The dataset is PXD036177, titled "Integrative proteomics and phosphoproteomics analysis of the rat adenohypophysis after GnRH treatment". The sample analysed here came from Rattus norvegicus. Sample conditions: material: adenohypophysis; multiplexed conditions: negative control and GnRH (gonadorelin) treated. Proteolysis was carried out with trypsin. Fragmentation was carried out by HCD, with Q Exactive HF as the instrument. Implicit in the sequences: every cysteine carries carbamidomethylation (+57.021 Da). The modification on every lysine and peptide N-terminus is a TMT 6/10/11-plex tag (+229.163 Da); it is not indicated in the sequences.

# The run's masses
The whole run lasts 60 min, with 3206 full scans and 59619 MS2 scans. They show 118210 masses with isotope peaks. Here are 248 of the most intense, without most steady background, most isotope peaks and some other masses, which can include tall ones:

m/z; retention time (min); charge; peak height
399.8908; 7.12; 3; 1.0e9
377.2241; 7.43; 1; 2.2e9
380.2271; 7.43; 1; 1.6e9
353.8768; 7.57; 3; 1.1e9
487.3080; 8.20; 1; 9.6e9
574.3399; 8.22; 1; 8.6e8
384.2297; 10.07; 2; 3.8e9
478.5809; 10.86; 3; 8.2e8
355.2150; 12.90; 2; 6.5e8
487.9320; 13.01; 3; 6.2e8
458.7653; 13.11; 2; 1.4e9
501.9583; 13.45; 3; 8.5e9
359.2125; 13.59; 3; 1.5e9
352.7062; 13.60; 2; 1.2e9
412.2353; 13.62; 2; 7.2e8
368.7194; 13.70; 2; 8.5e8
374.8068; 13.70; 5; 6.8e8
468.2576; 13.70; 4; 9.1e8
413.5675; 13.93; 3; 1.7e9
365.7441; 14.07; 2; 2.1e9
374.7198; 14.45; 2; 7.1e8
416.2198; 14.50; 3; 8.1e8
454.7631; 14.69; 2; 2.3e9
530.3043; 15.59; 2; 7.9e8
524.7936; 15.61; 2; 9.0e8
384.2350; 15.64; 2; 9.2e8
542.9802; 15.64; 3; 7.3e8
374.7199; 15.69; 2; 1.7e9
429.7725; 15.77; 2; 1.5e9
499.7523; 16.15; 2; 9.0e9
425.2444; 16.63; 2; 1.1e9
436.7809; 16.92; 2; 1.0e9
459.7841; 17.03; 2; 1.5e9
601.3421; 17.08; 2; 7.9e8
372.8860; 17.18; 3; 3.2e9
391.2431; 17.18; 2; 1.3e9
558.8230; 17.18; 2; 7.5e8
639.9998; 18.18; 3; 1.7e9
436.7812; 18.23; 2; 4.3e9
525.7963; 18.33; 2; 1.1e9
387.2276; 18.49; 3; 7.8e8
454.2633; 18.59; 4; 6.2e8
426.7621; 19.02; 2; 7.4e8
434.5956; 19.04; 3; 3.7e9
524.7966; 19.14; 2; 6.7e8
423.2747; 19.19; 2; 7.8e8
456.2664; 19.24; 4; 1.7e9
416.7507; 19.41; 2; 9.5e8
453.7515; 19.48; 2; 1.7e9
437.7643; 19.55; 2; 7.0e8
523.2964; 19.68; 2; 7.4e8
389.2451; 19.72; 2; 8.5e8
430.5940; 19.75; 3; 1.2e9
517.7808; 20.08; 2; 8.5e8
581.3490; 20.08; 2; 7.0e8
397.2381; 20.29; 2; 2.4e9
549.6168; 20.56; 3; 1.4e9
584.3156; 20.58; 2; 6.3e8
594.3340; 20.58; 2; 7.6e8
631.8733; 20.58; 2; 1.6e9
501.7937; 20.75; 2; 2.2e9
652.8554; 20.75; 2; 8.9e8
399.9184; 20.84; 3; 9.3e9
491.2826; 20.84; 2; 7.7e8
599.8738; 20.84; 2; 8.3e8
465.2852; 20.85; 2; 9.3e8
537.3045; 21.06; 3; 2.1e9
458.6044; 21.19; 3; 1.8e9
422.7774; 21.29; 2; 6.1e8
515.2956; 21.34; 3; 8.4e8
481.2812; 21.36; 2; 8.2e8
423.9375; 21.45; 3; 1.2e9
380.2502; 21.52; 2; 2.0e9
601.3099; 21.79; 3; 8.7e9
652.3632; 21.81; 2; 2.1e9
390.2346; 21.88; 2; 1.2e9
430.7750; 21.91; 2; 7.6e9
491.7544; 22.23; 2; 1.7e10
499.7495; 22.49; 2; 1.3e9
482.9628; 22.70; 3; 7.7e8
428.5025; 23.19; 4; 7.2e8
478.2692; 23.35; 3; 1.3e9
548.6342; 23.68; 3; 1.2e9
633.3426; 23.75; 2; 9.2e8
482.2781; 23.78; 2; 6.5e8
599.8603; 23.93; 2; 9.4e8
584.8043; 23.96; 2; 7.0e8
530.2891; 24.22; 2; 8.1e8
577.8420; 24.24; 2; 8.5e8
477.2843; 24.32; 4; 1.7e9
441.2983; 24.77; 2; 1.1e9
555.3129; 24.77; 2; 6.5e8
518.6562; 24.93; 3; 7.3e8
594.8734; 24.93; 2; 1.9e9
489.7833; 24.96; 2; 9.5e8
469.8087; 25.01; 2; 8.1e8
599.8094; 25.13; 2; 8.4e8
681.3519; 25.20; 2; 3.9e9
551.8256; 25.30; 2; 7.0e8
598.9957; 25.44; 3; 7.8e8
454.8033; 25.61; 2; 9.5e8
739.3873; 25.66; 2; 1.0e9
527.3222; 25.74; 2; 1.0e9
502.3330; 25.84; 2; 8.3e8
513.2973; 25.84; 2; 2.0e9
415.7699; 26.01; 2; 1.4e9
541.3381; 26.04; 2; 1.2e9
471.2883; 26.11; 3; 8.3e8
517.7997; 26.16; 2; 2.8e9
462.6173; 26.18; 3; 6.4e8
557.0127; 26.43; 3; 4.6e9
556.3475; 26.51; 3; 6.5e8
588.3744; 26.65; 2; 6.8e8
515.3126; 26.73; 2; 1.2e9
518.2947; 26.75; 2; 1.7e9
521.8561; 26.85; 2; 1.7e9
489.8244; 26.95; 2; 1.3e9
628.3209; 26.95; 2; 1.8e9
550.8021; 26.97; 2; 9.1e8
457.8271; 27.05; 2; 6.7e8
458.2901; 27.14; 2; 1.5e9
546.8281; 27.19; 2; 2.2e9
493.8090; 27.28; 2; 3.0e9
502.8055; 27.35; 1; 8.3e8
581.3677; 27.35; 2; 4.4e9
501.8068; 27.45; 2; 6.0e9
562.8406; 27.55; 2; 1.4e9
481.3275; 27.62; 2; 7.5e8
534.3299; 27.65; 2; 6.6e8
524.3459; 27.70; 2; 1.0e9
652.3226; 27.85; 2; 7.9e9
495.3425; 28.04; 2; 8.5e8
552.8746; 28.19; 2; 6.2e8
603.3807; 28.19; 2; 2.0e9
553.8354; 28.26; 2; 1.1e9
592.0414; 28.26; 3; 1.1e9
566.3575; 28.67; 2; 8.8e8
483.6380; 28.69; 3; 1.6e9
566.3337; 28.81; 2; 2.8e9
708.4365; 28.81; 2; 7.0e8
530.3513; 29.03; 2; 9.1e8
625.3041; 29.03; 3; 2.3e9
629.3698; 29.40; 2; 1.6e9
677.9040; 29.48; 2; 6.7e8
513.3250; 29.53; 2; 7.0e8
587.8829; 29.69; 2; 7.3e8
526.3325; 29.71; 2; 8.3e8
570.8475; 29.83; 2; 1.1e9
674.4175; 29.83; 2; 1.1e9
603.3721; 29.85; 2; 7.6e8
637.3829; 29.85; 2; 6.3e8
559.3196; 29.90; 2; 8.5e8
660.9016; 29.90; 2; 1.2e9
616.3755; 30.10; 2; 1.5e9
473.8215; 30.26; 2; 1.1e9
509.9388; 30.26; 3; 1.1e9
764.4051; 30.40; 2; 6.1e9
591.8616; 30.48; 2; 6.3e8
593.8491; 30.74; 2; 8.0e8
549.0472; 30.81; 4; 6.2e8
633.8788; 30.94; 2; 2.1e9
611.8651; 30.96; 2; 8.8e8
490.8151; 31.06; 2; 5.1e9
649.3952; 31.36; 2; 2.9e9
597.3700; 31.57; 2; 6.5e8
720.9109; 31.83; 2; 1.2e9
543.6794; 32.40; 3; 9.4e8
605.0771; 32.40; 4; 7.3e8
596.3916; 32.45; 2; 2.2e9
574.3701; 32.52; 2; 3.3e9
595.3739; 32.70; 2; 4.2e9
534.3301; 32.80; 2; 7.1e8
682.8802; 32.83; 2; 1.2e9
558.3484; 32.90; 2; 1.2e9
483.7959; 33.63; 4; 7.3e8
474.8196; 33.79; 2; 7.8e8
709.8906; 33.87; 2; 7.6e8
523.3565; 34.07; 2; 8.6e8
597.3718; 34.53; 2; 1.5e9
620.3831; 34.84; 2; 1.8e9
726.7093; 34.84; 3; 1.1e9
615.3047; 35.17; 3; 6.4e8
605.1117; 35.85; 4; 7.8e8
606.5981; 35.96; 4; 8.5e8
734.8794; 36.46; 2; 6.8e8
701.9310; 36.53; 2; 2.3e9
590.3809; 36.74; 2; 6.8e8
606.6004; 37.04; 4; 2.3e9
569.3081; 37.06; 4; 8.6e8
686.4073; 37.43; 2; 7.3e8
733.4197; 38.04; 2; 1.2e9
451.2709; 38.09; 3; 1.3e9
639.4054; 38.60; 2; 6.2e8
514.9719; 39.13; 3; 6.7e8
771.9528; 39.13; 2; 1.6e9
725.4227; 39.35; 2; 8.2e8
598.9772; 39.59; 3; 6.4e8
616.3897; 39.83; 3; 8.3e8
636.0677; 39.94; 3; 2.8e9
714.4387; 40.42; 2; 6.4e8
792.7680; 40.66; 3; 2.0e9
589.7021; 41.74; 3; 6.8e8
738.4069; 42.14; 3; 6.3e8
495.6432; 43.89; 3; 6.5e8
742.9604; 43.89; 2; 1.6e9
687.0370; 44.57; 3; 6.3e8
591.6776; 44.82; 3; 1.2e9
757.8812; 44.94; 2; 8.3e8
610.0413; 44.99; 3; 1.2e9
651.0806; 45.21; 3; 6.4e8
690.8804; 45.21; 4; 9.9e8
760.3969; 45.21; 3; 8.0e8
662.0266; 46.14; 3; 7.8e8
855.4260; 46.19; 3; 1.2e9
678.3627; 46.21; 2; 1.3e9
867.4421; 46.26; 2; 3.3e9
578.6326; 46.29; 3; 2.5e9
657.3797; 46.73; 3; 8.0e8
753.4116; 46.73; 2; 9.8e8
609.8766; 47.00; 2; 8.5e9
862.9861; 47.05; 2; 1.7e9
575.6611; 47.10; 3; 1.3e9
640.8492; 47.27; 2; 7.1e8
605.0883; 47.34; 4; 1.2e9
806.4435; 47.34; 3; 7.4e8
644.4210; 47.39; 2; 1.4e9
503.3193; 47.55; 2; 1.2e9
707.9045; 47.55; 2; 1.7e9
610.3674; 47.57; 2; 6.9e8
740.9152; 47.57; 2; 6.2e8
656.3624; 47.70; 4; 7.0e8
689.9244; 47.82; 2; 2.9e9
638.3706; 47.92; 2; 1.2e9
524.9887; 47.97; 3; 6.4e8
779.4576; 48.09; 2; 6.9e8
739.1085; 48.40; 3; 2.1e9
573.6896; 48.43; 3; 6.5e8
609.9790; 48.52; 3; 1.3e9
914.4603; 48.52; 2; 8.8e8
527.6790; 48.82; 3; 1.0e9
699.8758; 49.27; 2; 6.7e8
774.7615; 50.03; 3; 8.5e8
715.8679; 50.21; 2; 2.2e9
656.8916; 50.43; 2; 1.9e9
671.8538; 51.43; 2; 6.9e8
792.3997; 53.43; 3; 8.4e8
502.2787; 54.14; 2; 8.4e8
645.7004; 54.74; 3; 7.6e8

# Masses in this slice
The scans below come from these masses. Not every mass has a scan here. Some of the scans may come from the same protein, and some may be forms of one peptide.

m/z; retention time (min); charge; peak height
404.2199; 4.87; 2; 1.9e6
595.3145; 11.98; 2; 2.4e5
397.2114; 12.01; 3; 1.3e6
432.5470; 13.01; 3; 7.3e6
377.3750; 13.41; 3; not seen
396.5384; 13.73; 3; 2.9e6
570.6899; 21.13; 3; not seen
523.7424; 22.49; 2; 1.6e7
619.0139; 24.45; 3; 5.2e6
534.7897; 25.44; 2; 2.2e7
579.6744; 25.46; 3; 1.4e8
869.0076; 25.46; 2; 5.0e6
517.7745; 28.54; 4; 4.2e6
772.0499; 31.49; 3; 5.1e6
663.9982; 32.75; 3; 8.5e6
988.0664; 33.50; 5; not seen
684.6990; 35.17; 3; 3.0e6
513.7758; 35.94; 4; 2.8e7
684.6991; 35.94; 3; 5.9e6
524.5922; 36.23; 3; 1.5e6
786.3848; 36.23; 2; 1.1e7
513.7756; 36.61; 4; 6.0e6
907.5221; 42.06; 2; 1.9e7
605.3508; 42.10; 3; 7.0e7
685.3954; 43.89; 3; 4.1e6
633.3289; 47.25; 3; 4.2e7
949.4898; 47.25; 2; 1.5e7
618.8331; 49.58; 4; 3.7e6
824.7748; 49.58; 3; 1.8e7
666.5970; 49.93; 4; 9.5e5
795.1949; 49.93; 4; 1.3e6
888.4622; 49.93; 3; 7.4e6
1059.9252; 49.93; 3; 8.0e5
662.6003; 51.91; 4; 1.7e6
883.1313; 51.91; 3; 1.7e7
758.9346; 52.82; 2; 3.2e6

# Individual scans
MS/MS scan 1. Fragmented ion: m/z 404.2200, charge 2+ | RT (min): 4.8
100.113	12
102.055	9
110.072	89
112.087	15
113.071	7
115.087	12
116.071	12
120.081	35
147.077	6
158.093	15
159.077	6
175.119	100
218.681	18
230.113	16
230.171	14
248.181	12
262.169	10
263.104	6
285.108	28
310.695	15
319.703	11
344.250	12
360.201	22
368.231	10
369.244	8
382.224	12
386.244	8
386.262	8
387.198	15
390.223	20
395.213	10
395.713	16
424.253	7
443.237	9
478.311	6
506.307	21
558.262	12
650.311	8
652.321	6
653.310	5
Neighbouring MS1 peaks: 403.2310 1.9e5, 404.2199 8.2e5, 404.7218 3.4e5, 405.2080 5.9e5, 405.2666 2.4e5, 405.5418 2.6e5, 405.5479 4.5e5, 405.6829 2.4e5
Fragment matches: no assignments
Peptide: unidentified

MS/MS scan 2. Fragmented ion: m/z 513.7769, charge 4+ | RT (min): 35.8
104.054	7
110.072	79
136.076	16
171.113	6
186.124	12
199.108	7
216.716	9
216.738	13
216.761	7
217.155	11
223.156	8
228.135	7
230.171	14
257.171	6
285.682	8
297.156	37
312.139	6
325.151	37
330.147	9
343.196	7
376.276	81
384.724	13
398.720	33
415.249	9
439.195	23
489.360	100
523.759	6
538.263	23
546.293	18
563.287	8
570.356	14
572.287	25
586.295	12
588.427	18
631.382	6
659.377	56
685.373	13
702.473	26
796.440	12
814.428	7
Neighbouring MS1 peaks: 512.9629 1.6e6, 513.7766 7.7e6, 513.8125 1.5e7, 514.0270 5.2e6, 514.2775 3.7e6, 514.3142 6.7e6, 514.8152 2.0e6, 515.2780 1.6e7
Fragment matches:
ion	m/z
y1	376.276
y2(2+)	257.171
y3	570.356
y3(2+)	285.682
y4	685.373
y4(2+)	343.196
y5	814.428
y7(2+)	523.759
y8(2+)	572.287
b2	415.249
b3	546.293
b4	659.377
b5	796.440
b5(2+)	398.720
y8-H2O(2+)	563.287
a4	631.382
internal PT-CO	171.113
internal PT	199.108
internal PTM-H2O	312.139
internal PTM	330.147
immonium M	104.054
immonium H	110.072
whole tag	230.171
Peptide: GQMLHIPTMEN[Deamidated]GHK - 0.99

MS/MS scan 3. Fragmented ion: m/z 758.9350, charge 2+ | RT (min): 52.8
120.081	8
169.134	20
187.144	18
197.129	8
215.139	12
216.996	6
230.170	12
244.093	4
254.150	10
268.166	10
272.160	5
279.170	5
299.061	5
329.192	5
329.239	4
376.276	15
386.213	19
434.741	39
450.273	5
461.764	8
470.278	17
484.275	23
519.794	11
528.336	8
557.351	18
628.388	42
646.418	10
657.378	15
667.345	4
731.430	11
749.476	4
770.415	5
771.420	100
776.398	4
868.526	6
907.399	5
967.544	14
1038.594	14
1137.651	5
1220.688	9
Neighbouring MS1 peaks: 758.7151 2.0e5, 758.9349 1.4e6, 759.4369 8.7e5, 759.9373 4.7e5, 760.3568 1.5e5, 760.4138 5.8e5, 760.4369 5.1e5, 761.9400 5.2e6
Fragment matches:
ion	m/z
y2	279.170
b4	528.336
b5	657.378
b6	771.420
b8	967.544
b10	1137.651
b11-H2O	1220.688
internal AVT-H2O	254.150
internal PVA	268.166
internal AVT	272.160
immonium F	120.081
whole tag	230.170
Peptide: GAGLENPVAVTIF - 0.99

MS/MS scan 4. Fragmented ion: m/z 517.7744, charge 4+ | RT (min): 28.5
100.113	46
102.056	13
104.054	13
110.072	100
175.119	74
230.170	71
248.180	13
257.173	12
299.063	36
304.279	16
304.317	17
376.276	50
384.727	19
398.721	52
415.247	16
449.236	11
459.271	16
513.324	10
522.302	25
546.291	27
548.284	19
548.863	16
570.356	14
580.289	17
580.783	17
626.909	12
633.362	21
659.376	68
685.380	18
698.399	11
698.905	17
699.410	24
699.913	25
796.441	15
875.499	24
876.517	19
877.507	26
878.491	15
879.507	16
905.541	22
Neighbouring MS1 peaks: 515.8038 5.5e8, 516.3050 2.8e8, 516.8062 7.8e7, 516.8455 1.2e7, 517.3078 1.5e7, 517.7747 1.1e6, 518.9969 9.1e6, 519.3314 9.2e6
Relative to scan 2, this peptide measures about 15.99 Da heavier. Recurring here: scan 2's b3, b4, b5, b5(2+), y1, y2(2+), y3 and y4. Shifted by that mass, divided by the ion's charge: scan 2's y8(2+) to 580.289.
Fragment matches:
ion	m/z
y1	376.276
y2	513.324
y2(2+)	257.173
y3	570.356
y4	685.380
y8(2+)	580.289
b2	415.247
b3	546.291
b4	659.376
b5	796.441
b5(2+)	398.721
y8-CH4SO(2+)	548.284
immonium E	102.056
immonium M	104.054
immonium H	110.072
whole tag	230.170
Peptide: GQMLHIPTM[Oxidation]EN[Deamidated]GHK - 0.90

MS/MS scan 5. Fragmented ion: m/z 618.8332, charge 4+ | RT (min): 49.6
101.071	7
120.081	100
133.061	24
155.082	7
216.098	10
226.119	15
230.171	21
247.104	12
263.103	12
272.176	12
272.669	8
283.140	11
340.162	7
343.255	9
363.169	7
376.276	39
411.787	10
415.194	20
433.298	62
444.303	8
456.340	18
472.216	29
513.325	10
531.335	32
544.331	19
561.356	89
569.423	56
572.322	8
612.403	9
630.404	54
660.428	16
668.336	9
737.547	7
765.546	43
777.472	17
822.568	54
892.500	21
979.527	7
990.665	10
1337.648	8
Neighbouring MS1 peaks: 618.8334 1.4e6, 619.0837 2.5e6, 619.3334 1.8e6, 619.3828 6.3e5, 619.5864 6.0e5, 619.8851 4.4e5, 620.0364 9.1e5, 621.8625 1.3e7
Fragment matches:
ion	m/z
y1	376.276
y2	433.298
y3	561.356
y4	660.428
b2	444.303
b3	531.335
b4	630.404
b5	777.472
b6	892.500
b7	979.527
b10	1337.648
y3-NH3	544.331
y3-NH3(2+)	272.669
b3-H2O	513.325
internal TN	216.098
internal FD	263.103
internal TNF	363.169
immonium Q	101.071
immonium F	120.081
whole tag	230.171
Peptide: TLSVFDSNEDITNFVQGK - 0.99

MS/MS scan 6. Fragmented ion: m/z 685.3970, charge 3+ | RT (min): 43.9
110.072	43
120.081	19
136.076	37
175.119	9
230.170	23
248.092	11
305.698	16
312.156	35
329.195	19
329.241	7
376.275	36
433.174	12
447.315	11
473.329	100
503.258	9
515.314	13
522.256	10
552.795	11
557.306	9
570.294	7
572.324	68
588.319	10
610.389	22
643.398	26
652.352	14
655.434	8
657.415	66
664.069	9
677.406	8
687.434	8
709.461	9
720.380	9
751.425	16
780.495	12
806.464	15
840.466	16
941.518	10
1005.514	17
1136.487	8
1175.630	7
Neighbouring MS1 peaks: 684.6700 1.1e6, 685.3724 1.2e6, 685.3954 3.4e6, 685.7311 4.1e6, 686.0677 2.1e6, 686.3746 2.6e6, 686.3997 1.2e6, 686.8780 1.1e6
Fragment matches:
ion	m/z
y1	376.275
y2	473.329
y3	610.389
y3(2+)	305.698
y4	709.461
y5	780.495
b4	720.380
b7	1005.514
b9	1175.630
b7-CH4SO	941.518
internal M[Oxidation]LGD	433.174
immonium H	110.072
whole tag	230.170
Peptide: IETM[Oxidation]LGDVAVAVHPK - 0.99

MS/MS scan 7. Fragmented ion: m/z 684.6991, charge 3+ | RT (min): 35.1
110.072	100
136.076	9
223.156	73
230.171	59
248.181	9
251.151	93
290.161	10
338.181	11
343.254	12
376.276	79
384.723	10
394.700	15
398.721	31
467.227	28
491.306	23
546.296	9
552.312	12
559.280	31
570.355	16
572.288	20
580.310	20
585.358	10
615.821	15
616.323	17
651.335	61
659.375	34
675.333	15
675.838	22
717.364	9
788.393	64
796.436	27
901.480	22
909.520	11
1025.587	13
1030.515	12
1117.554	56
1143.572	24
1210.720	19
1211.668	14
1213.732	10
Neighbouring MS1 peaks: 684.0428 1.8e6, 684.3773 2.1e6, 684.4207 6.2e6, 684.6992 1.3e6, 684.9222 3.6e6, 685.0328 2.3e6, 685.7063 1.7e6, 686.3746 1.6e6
The same neutral mass as scan 2, in a different charge state. Recurring here: that scan's b3, b4, b5, b5(2+), y1, y3 and y8(2+).
Fragment matches:
ion	m/z
y1	376.276
y3	570.355
y8	1143.572
y8(2+)	572.288
b3	546.296
b4	659.375
b5	796.436
b5(2+)	398.721
b6	909.520
b10-NH3(2+)	675.838
immonium H	110.072
whole tag	230.171
Peptide: GQMLHIPTMEN[Deamidated]GHK - 0.65

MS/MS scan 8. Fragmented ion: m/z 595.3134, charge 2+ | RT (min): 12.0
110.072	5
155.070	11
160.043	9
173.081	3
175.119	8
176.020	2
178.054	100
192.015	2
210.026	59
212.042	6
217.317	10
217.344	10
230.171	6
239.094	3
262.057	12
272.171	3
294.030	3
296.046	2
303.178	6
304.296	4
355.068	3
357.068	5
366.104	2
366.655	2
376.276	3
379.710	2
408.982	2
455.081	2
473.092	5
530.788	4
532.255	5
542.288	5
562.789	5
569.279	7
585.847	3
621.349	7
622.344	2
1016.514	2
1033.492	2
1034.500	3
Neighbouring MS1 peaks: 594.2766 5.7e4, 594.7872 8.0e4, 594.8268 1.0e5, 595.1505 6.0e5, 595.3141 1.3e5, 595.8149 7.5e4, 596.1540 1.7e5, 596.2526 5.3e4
Fragment matches:
ion	m/z
y1	175.119
y2	303.178
y4	569.279
b3	621.349
b4(2+)	379.710
immonium H	110.072
whole tag	230.171
Peptide: YLDHEQR - 0.90

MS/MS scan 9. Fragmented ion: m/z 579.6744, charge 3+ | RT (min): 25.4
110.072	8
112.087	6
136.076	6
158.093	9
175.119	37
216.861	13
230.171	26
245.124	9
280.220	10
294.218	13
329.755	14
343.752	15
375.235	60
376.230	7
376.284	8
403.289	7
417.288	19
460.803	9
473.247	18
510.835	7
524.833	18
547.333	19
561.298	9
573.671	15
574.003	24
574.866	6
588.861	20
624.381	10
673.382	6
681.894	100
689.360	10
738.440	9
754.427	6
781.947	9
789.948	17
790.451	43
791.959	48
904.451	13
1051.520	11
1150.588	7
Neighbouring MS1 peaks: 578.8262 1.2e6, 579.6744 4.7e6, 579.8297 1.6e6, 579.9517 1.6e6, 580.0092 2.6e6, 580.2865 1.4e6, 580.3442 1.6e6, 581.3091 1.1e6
Fragment matches:
ion	m/z
y1	175.119
y3	375.235
y5	561.298
y6	689.360
y8	904.451
y9	1051.520
y10	1150.588
b1(2+)	294.218
b2(2+)	343.752
b3(2+)	417.288
b4(2+)	460.803
b5(2+)	524.833
b6(2+)	588.861
b7(2+)	624.381
b8(2+)	681.894
b9(2+)	738.440
b10(2+)	781.947
y1-NH3	158.093
y2-NH3	245.124
b8-NH3(2+)	673.382
p-H2O(3+)	573.671
p-NH3(3+)	574.003
immonium R-NH3	112.087
whole tag	230.171
Peptide: KVFSQQADLSR - 0.99

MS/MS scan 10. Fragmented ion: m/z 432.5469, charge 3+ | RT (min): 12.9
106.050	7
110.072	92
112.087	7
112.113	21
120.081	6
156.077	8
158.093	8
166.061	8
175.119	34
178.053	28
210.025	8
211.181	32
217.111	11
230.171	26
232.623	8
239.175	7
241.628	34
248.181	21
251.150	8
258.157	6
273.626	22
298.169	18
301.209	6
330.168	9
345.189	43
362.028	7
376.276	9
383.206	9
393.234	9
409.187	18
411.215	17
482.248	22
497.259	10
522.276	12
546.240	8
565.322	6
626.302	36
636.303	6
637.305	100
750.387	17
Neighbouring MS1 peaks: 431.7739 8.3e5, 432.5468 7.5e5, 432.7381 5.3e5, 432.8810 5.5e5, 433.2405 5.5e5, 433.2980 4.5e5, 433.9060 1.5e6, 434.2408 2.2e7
Fragment matches:
ion	m/z
y1	175.119
y3	409.187
y4	546.240
y4(2+)	273.626
y5(2+)	330.168
b1	393.234
b2	522.276
b3	637.305
b4	750.387
y1-NH3	158.093
y2-CH4SO	258.157
y3-CH4SO	345.189
y4-CH4SO	482.248
y4-CH4SO(2+)	241.628
y5-CH4SO(2+)	298.169
p-CH4SO(3+)	411.215
internal IH	251.150
immonium H	110.072
immonium R-NH3	112.087
whole tag	230.171
Peptide: YEDIHSM[Oxidation]R - 0.99

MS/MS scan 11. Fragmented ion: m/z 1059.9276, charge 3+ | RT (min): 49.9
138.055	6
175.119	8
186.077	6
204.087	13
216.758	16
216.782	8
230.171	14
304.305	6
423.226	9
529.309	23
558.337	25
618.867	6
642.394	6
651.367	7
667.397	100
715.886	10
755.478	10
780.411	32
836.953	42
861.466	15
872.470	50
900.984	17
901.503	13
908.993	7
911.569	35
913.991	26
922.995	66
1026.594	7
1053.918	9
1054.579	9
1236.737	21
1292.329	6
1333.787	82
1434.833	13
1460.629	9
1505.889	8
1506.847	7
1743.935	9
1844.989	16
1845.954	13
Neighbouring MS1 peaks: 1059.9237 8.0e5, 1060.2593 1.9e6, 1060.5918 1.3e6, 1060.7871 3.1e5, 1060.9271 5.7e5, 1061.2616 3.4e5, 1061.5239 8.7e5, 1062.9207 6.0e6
Fragment matches:
ion	m/z
y1	175.119
y5	529.309
y6	642.394
y7	755.478
y9	911.569
y10	1026.594
y12	1236.737
y12(2+)	618.867
y13	1333.787
y13(2+)	667.397
y14	1434.833
b5(2+)	558.337
b7(2+)	651.367
b8(2+)	715.886
b9(2+)	780.411
b10(2+)	836.953
b11	1743.935
b11(2+)	872.470
b12	1844.989
b12(2+)	922.995
b12-H2O(2+)	913.991
p-H2O(3+)	1053.918
internal PPLD	423.226
whole tag	230.171
Peptide: WINKDGEEELATPPLDGVILPGVTR - 0.99

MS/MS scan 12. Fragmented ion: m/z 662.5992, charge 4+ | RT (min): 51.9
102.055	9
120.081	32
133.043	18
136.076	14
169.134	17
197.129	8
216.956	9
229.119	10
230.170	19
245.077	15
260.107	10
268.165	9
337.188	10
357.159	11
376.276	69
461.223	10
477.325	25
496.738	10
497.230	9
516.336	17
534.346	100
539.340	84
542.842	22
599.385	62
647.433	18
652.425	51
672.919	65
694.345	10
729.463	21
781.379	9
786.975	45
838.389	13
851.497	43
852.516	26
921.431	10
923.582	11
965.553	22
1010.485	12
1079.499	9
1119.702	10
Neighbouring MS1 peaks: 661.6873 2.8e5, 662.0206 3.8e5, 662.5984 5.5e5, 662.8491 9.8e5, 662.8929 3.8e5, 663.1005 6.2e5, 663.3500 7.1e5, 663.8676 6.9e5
Fragment matches:
ion	m/z
y1	376.276
y2	539.340
y3	652.425
y6	923.582
y8	1119.702
b4	694.345
b5	781.379
b8	1010.485
b7-H2O	921.431
internal PVA	268.165
internal VCP	357.159
immonium E	102.055
immonium F	120.081
immonium C(cam)	133.043
immonium Y	136.076
whole tag	230.170
Peptide: EMFGSGTACVVCPVASILYK - 0.90

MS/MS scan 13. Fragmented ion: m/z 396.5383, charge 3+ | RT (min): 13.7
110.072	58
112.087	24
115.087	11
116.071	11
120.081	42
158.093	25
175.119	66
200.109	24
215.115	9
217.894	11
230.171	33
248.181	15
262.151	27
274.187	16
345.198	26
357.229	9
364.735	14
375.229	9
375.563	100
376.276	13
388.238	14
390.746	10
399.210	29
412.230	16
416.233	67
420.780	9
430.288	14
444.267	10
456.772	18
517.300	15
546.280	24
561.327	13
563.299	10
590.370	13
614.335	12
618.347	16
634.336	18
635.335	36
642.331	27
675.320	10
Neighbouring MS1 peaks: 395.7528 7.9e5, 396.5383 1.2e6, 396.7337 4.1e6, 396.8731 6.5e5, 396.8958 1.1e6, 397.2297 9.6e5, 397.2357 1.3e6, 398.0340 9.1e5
Fragment matches:
ion	m/z
y1	175.119
y2	262.151
y3	399.210
y3(2+)	200.109
y4	546.280
y5	675.320
b1	345.198
b2	416.233
b4	642.331
y1-NH3	158.093
a2	388.238
a4	614.335
immonium H	110.072
immonium R-NH3	112.087
immonium F	120.081
whole tag	230.171
Peptide: DAPEFHSR - 0.99

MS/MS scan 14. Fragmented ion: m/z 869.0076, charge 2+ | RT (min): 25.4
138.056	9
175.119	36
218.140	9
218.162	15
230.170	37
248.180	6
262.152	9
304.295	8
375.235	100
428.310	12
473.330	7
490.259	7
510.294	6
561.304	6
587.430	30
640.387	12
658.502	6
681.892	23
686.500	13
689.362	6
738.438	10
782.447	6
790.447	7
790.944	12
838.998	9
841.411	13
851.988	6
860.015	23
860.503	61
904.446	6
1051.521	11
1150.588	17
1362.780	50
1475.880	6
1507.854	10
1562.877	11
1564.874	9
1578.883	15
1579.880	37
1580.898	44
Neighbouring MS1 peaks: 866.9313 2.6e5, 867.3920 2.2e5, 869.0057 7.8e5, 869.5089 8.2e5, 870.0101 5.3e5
The same neutral mass as scan 9, in a different charge state and at about the same time. The peaks in common include scan 9's b9(2+), y1, y3, y5, y6, y8, y9 and y10.
Fragment matches:
ion	m/z
y1	175.119
y2	262.152
y3	375.235
y4	490.259
y5	561.304
y6	689.362
y8	904.446
y9	1051.521
y10	1150.588
b1	587.430
b2	686.500
b8	1362.780
b8(2+)	681.892
b9	1475.880
b9(2+)	738.438
b10	1562.877
a2	658.502
p-H2O(2+)	860.015
p-NH3(2+)	860.503
whole tag	230.170
Peptide: KVFSQQADLSR - 0.99

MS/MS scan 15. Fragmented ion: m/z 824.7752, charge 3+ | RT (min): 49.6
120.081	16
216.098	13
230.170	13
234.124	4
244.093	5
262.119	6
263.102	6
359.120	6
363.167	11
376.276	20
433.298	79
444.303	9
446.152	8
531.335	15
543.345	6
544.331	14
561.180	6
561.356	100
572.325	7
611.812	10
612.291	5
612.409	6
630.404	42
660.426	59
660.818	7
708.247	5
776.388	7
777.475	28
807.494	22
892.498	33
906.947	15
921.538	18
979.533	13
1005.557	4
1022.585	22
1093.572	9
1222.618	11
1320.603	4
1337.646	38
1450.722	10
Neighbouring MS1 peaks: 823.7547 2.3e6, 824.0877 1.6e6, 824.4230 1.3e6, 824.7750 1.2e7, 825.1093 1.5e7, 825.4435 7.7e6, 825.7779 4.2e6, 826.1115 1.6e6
Same neutral mass as scan 5, in a different charge state and at about the same time. The peaks in common include that scan's b5, b6, b7, b10, y1, y2, y3 and y4.
Fragment matches:
ion	m/z
y1	376.276
y2	433.298
y3	561.356
y4	660.426
y5	807.494
y6	921.538
y7	1022.585
b2	444.303
b3	531.335
b4	630.404
b5	777.475
b6	892.498
b7	979.533
b8	1093.572
b9	1222.618
b10	1337.646
b11	1450.722
y3-H2O	543.345
y3-NH3	544.331
y7-NH3	1005.557
internal TN	216.098
internal NF-CO	234.124
internal NE	244.093
internal NF	262.119
internal FD	263.102
internal NED	359.120
internal TNF	363.167
internal DSNE	446.152
immonium F	120.081
whole tag	230.170
Peptide: TLSVFDSNEDITNFVQGK - 0.99

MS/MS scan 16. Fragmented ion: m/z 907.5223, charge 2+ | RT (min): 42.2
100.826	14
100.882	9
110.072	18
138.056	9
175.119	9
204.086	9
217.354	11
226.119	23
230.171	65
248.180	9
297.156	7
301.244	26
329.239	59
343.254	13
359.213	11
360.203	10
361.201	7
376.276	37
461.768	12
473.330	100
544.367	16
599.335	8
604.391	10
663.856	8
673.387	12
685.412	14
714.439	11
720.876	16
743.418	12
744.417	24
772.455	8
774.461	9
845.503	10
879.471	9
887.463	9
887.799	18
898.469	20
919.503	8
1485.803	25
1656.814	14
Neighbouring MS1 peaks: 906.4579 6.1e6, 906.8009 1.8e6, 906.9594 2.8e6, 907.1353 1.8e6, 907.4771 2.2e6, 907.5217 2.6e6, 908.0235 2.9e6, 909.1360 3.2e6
Fragment matches:
ion	m/z
y1	376.276
y3	604.391
y6	919.503
y11	1485.803
y11(2+)	743.418
b1	329.239
y5-H2O	772.455
a1	301.244
whole tag	230.171
Peptide: VPLEVQEADEVK - 0.90

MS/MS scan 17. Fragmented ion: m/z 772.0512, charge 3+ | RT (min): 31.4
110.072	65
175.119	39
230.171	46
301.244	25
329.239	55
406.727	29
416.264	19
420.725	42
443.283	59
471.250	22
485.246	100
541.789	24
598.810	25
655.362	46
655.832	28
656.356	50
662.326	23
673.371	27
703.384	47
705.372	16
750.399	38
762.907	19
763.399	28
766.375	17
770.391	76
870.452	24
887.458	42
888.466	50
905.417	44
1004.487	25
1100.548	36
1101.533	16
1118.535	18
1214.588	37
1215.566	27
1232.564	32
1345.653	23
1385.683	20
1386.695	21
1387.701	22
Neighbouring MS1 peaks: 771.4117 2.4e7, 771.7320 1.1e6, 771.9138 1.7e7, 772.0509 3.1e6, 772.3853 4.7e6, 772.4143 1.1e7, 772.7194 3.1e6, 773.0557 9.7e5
Fragment matches:
ion	m/z
y1	175.119
y5	662.326
y7	905.417
y8	1004.487
y9	1118.535
y10	1232.564
y11	1345.653
b5	703.384
b6(2+)	420.725
b7(2+)	485.246
b8(2+)	541.789
b9(2+)	598.810
b10(2+)	655.832
b11(2+)	705.372
p-NH3(3+)	766.375
immonium H	110.072
whole tag	230.171
Peptide: GEISSHELNNVQDNEMLR - 0.99

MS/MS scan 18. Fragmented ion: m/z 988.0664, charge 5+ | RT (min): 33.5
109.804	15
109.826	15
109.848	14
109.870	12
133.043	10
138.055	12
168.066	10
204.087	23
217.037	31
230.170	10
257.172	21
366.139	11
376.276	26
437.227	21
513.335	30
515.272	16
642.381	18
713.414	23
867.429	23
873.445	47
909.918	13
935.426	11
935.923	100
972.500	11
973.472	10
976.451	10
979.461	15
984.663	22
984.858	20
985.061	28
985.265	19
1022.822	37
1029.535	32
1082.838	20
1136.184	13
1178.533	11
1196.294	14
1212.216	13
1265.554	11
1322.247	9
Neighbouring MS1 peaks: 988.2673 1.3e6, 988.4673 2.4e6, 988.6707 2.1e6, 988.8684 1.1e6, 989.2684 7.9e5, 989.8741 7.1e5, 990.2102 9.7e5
Fragment matches:
ion	m/z
y1	376.276
y2	513.335
y2(2+)	257.172
y3	642.381
y4	713.414
y5	873.445
y5(2+)	437.227
y6	972.500
y7	1029.535
y7(2+)	515.272
y22(3+)	1022.822
b12(2+)	935.923
b16(3+)	867.429
b24(3+)	1178.533
b25(3+)	1212.216
b26(3+)	1265.554
b28(3+)	1322.247
p-NH3(5+)	984.663
immonium C(cam)	133.043
whole tag	230.170
p-NH3(5+) M+1	984.858
p-NH3(5+) M+2	985.061
p-NH3(5+) M+3	985.265
Peptide: GICECGACKCTDPKFQGPTCETCQTCLGVCAEHK - 0.90

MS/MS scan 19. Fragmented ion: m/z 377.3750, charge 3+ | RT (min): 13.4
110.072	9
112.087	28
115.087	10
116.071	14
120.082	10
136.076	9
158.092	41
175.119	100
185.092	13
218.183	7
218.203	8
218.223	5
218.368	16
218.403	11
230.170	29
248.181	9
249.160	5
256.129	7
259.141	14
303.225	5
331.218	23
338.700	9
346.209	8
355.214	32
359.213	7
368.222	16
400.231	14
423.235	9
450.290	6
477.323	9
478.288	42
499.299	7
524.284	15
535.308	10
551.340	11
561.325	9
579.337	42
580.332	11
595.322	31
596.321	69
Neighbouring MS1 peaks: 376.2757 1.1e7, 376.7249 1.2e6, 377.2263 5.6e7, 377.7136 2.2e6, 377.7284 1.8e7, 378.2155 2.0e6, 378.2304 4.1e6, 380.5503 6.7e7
Fragment matches: no assignments
Peptide: no peptide assigned

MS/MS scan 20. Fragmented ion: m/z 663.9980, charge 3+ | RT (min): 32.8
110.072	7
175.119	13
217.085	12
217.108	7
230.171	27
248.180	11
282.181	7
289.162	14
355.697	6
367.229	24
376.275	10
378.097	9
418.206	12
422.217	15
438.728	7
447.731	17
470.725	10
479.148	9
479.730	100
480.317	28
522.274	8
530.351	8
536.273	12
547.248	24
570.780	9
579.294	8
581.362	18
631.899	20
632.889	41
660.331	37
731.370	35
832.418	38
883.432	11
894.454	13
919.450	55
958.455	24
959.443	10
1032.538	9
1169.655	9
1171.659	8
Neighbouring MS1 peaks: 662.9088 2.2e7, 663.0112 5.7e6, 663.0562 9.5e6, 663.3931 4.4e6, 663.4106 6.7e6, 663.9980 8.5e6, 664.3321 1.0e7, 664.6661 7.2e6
Fragment matches:
ion	m/z
y1	175.119
y2	289.162
y3	418.206
y4	547.248
y5	660.331
y6	731.370
y7	832.418
y8	919.450
y9	1032.538
b1	367.229
b2	480.317
b3	581.362
b5(2+)	422.217
b6	958.455
b6(2+)	479.730
b7(2+)	536.273
b3-H2O(2+)	282.181
b4-H2O(2+)	355.697
b6-CH4SO	894.454
b6-H2O(2+)	470.725
b8-H2O(2+)	570.780
internal M[Oxidation]DD	378.097
internal TM[Oxidation]DD	479.148
immonium H	110.072
whole tag	230.171
Peptide: HITM[Oxidation]DDLSTALEENR - 0.99

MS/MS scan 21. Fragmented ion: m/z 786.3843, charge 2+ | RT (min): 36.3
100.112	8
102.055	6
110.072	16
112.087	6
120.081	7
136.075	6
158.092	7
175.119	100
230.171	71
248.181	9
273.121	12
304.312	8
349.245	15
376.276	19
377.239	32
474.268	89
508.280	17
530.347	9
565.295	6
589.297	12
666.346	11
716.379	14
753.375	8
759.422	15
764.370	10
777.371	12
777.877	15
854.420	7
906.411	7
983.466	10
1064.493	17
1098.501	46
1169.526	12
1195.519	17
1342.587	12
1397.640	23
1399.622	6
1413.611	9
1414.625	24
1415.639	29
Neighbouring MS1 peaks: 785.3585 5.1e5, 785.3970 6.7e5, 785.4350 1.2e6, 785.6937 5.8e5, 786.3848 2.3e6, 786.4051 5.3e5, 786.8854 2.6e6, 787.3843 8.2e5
Fragment matches:
ion	m/z
y1	175.119
y4	474.268
y5	589.297
y8	906.411
y10	1064.493
y11	1195.519
b1	377.239
b2	508.280
b3	565.295
b4	666.346
b5	753.375
b6	854.420
b7	983.466
b8	1098.501
b9	1169.526
b11	1397.640
y1-NH3	158.092
y2-NH3	273.121
a1	349.245
p-H2O(2+)	777.371
p-NH3(2+)	777.877
immonium E	102.055
immonium R-NH3	112.087
immonium F	120.081
whole tag	230.171
Peptide: FMGTSTEDALDR - 0.99

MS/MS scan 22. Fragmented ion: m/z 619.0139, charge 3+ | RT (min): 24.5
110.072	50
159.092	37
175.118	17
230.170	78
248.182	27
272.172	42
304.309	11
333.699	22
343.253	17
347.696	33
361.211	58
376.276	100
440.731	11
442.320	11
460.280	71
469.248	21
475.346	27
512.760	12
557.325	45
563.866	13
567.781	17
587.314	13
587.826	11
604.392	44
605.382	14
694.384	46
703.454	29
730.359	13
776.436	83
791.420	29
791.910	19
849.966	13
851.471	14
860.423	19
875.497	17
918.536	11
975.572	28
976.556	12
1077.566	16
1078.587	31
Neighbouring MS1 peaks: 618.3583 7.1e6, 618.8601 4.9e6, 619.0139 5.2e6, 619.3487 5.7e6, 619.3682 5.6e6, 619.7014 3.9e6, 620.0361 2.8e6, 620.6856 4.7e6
Fragment matches:
ion	m/z
y1	376.276
y2	475.346
y3	604.392
y4	703.454
y6	918.536
y7	975.572
b3	557.325
b4	694.384
b4(2+)	347.696
b5(2+)	440.731
b6(2+)	469.248
b7(2+)	512.760
b8-H2O(2+)	567.781
immonium H	110.072
immonium W	159.092
whole tag	230.170
Peptide: AQQHWGSQVEVK - 0.99

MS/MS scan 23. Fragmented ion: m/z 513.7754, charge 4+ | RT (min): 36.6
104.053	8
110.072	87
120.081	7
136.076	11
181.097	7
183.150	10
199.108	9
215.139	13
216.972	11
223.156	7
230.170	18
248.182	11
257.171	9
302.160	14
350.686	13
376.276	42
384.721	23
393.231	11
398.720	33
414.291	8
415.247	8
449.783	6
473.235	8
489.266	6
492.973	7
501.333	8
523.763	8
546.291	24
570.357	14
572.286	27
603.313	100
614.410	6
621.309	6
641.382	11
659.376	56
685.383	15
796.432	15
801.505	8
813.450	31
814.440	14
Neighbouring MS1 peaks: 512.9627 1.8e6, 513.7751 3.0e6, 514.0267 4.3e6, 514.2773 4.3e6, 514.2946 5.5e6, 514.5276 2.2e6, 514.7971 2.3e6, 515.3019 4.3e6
The same precursor as scan 2. Shared peaks include that scan's b5, b5(2+), y1, y2(2+), y3, y4, y7(2+) and y8(2+).
Fragment matches:
ion	m/z
y1	376.276
y2(2+)	257.171
y3	570.357
y4	685.383
y6(2+)	473.235
y7(2+)	523.763
y8(2+)	572.286
b2	415.247
b3	546.291
b4	659.376
b5	796.432
b5(2+)	398.720
internal PT-H2O	181.097
internal PT	199.108
immonium M	104.053
immonium H	110.072
whole tag	230.170
Peptide: GQMLHIPTMEN[Deamidated]GHK - 0.99

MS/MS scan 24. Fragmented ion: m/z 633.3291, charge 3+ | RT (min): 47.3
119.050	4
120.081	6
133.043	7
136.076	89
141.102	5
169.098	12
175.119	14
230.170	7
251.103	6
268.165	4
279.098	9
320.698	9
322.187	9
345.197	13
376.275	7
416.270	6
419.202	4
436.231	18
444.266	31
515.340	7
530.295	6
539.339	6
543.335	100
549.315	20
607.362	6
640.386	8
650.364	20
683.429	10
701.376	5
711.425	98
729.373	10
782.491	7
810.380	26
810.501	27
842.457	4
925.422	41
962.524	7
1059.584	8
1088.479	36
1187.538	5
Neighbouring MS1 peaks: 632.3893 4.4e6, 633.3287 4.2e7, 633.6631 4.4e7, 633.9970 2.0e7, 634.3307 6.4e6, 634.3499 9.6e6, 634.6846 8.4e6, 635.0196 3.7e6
Fragment matches:
ion	m/z
y1	175.119
y2	322.187
y3	436.231
y4	549.315
y5	650.364
y7	925.422
y8	1088.479
b1	345.197
b2	444.266
b3	543.335
b4	640.386
b5	711.425
b6	810.501
y3-NH3	419.202
a2	416.270
a3	515.340
a5	683.429
internal PA-CO	141.102
internal PA	169.098
internal YD-CO	251.103
internal VPA	268.165
internal YD	279.098
immonium F	120.081
immonium C(cam)	133.043
immonium Y	136.076
whole tag	230.170
Peptide: DVVPAVYDCTLNFR - 0.99

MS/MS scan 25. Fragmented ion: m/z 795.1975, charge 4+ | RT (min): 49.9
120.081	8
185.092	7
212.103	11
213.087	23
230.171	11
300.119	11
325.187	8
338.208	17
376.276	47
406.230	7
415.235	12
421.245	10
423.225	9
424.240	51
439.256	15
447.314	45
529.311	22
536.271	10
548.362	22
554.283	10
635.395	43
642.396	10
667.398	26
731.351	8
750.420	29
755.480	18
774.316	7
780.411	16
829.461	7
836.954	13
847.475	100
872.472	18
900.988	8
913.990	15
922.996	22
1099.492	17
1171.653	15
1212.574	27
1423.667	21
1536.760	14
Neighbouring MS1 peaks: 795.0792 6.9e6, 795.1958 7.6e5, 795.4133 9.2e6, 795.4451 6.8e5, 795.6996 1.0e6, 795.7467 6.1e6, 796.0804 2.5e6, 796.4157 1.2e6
The same neutral mass as scan 11, at another charge and at about the same time. Recurring here: that scan's b9(2+), b10(2+), b11(2+), b12(2+), y5, y6, y7 and y13(2+).
Fragment matches:
ion	m/z
y5	529.311
y6	642.396
y7	755.480
y13(2+)	667.398
b9(2+)	780.411
b10(2+)	836.954
b11(2+)	872.472
b12(2+)	922.996
y4-NH3	415.235
b12-H2O(2+)	913.990
internal PPLD	423.225
whole tag	230.171
Peptide: WINKDGEEELATPPLDGVILPGVTR - 0.90

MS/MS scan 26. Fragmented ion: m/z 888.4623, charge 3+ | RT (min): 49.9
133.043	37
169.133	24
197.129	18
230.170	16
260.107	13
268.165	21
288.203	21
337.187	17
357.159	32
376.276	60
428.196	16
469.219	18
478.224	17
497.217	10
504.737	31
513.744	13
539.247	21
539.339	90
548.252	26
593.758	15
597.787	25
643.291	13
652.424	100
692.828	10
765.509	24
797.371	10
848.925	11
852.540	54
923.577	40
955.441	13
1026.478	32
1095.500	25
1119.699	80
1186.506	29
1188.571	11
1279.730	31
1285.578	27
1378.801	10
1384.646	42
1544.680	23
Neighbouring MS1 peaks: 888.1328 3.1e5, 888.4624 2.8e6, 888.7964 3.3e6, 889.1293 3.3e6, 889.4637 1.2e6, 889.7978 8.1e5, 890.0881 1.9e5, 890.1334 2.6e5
Compared with scan 12, the neutral mass is about 16.00 Da heavier. Shared peaks include scan 12's y1, y2, y3, y6 and y8. Moved by the same mass: that scan's b5 to 797.371, b8 to 1026.478.
Fragment matches:
ion	m/z
y1	376.276
y2	539.339
y3	652.424
y4	765.509
y5	852.540
y6	923.577
y8	1119.699
y9	1279.730
y10	1378.801
b5	797.371
b7	955.441
b8	1026.478
b9	1186.506
b10	1285.578
b11	1384.646
b12	1544.680
internal PV-CO	169.133
internal PV	197.129
internal CV	260.107
internal PVA	268.165
internal VCP	357.159
internal CPVA	428.196
immonium C(cam)	133.043
whole tag	230.170
Peptide: EM[Oxidation]FGSGTACVVCPVASILYK - 0.99

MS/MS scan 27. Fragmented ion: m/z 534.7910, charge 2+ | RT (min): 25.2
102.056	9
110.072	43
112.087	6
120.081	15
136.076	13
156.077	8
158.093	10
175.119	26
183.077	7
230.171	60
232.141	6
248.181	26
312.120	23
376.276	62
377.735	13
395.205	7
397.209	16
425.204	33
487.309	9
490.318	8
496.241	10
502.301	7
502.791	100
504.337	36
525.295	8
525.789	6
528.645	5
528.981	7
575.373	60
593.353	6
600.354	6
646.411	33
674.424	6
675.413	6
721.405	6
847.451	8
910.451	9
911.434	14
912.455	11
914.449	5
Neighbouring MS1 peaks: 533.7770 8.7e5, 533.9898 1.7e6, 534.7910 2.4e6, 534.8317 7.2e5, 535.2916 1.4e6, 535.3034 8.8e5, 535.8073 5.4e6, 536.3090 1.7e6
Fragment matches:
ion	m/z
y1	175.119
b4	600.354
y1-NH3	158.093
p-CH4SO(2+)	502.791
p-H2O(2+)	525.789
immonium E	102.056
immonium R-NH3	112.087
immonium F	120.081
whole tag	230.171
Peptide: ALEGM[Oxidation]FR - 0.70

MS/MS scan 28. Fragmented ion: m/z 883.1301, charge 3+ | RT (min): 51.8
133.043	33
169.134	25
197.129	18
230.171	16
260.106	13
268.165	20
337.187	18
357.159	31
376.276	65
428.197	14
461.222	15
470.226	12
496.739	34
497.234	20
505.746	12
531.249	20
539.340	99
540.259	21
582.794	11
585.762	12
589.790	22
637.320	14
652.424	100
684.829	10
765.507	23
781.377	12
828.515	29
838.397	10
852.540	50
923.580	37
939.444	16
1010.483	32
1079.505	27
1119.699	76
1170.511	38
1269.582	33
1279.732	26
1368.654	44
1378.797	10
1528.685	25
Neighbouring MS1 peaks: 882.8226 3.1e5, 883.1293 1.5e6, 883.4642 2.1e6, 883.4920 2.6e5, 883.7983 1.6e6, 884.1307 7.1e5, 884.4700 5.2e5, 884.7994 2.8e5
Same neutral mass as scan 12, in a different charge state and at about the same time. Recurring here: scan 12's b5, b8, y1, y2, y3, y6 and y8.
Fragment matches:
ion	m/z
y1	376.276
y2	539.340
y3	652.424
y4	765.507
y5	852.540
y6	923.580
y8	1119.699
y9	1279.732
y10	1378.797
b3	637.320
b5	781.377
b6	838.397
b7	939.444
b8	1010.483
b9	1170.511
b10	1269.582
b11	1368.654
b12	1528.685
internal PV-CO	169.134
internal PV	197.129
internal CV	260.106
internal PVA	268.165
internal VCP	357.159
internal CPVA	428.197
immonium C(cam)	133.043
whole tag	230.171
Peptide: EMFGSGTACVVCPVASILYK - 0.99

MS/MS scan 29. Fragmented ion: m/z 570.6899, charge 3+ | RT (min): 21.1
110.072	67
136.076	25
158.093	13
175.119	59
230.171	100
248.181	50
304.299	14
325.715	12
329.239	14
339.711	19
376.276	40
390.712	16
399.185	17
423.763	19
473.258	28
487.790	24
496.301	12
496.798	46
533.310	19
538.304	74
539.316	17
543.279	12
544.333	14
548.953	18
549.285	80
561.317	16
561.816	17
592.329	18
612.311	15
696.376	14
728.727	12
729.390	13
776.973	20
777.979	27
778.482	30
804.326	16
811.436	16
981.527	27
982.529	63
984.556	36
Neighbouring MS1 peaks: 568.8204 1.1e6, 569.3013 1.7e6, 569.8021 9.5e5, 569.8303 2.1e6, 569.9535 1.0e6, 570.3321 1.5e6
Fragment matches:
ion	m/z
y1	376.276
b5(2+)	533.310
y7-NH3(2+)	496.301
immonium H	110.072
whole tag	230.171
Peptide: DKPEHVGLK - 0.90

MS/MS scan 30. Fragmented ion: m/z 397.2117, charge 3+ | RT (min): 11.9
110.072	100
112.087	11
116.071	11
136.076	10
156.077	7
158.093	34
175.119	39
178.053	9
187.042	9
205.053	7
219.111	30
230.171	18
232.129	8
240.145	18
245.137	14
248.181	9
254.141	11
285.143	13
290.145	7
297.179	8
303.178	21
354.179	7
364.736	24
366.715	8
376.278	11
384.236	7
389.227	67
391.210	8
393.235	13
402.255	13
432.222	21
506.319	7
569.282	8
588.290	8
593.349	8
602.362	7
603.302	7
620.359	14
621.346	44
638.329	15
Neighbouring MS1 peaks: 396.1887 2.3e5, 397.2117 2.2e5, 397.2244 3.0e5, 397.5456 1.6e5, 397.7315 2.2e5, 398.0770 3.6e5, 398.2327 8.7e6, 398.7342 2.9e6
Same neutral mass as scan 8, in a different charge state and at about the same time. The peaks in common include that scan's b3, y1, y2 and y4.
Fragment matches:
ion	m/z
y1	175.119
y2	303.178
y3	432.222
y4	569.282
y4(2+)	285.143
b1	393.235
b2	506.319
b3	621.346
y1-NH3	158.093
a3	593.349
p-H2O(3+)	391.210
immonium H	110.072
immonium R-NH3	112.087
immonium Y	136.076
whole tag	230.171
Peptide: YLDHEQR - 0.99

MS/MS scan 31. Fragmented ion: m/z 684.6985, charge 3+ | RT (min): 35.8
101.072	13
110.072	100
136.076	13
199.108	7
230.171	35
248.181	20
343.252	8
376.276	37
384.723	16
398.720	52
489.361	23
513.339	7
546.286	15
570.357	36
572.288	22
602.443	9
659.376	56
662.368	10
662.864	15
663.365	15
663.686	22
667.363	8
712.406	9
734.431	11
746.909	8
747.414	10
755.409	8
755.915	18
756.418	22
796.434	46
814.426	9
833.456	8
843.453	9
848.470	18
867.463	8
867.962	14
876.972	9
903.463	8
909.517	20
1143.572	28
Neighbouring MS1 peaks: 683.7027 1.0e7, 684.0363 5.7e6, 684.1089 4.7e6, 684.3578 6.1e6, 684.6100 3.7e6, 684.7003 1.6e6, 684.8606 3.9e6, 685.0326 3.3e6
The same neutral mass as scan 23, in a different charge state. The peaks in common include that scan's b3, b4, b5, b5(2+), y1, y3 and y8(2+).
Fragment matches:
ion	m/z
y1	376.276
y2	513.339
y3	570.357
y5	814.426
y8	1143.572
y8(2+)	572.288
b3	546.286
b4	659.376
b5	796.434
b5(2+)	398.720
b6	909.517
internal PT	199.108
immonium Q	101.072
immonium H	110.072
whole tag	230.171
Peptide: GQMLHIPTMEN[Deamidated]GHK - 0.98

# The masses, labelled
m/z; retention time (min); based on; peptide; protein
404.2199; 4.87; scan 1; not assigned; -
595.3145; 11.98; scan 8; YLDHEQR; Ppp2r3a
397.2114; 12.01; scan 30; YLDHEQR; Ppp2r3a
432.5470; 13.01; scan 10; YEDIHSM[Oxidation]R; Tbc1d8b
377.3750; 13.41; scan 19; not assigned; -
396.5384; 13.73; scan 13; DAPEFHSR; Ppp2r3a
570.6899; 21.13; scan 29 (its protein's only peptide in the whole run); DKPEHVGLK; Isca1 (rests on one peptide)
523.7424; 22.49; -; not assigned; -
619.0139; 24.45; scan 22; AQQHWGSQVEVK; Pold2
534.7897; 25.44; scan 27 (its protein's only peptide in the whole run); ALEGM[Oxidation]FR (uncertain); Gpaa1, if the peptide is right (rests on one peptide)
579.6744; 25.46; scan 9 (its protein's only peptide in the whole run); KVFSQQADLSR; Serpina3l (or a close relative) (rests on one peptide)
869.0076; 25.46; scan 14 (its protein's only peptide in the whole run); KVFSQQADLSR; Serpina3l (or a close relative) (rests on one peptide)
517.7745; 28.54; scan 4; GQMLHIPTM[Oxidation]EN[Deamidated]GHK; Bcat1
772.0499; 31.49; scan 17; GEISSHELNNVQDNEMLR; Slc9a6
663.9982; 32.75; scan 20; HITM[Oxidation]DDLSTALEENR; Bcat1
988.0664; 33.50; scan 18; GICECGACKCTDPKFQGPTCETCQTCLGVCAEHK; Itgb1
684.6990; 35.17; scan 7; GQMLHIPTMEN[Deamidated]GHK (uncertain); Bcat1, if the peptide is right
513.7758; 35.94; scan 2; GQMLHIPTMEN[Deamidated]GHK; Bcat1
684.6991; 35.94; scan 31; GQMLHIPTMEN[Deamidated]GHK; Bcat1
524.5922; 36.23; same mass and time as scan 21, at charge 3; FMGTSTEDALDR; Slc9a6
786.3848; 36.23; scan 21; FMGTSTEDALDR; Slc9a6
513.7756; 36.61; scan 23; GQMLHIPTMEN[Deamidated]GHK; Bcat1
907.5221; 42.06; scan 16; VPLEVQEADEVK; Vars1
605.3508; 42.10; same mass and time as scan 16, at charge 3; VPLEVQEADEVK; Vars1
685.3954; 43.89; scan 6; IETM[Oxidation]LGDVAVAVHPK; Vars1
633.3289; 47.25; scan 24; DVVPAVYDCTLNFR; Agpat4
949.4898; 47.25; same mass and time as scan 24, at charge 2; DVVPAVYDCTLNFR; Agpat4
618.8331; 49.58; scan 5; TLSVFDSNEDITNFVQGK; Tbc1d8b
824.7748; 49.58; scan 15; TLSVFDSNEDITNFVQGK; Tbc1d8b
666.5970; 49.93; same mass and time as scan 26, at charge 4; EM[Oxidation]FGSGTACVVCPVASILYK; Bcat1
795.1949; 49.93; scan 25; WINKDGEEELATPPLDGVILPGVTR; Bcat1
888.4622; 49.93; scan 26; EM[Oxidation]FGSGTACVVCPVASILYK; Bcat1
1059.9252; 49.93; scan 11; WINKDGEEELATPPLDGVILPGVTR; Bcat1
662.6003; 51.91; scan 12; EMFGSGTACVVCPVASILYK; Bcat1
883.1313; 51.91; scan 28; EMFGSGTACVVCPVASILYK; Bcat1
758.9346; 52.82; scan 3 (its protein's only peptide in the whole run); GAGLENPVAVTIF; Iah1 (rests on one peptide)

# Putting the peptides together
- Scans 2, 4, 11, 12, 20, 23, 25, 26, 28 and 31: 4 peptides of Branched-chain-amino-acid aminotransferase, cytosolic (Bcat1, P54690). These scans cover residues 292-316, 335-349 and 352-385 of its 411 residues. Scan 7 may belong here too.
- Scans 5, 10 and 15: 2 peptides of TBC1 domain family member 8B (Tbc1d8b, A0A0G2K9M5). These scans cover residues 101-118 and 761-768 of its 1122 residues.
- Scans 6 and 16: 2 peptides of Valine--tRNA ligase (Vars1, Q04462). These scans cover residues 538-552 and 1231-1242 of its 1264 residues.
- Scans 8, 13 and 30: 2 peptides of Protein phosphatase 2, regulatory subunit B'', alpha (Ppp2r3a, A0A0G2K6D1). These scans cover residues 836-843 and 1089-1095 of its 1179 residues.
- Scans 17 and 21: 2 peptides of Sodium/hydrogen exchanger 6 (Slc9a6, D3ZJ86). These scans cover residues 177-194 and 672-683 of its 721 residues.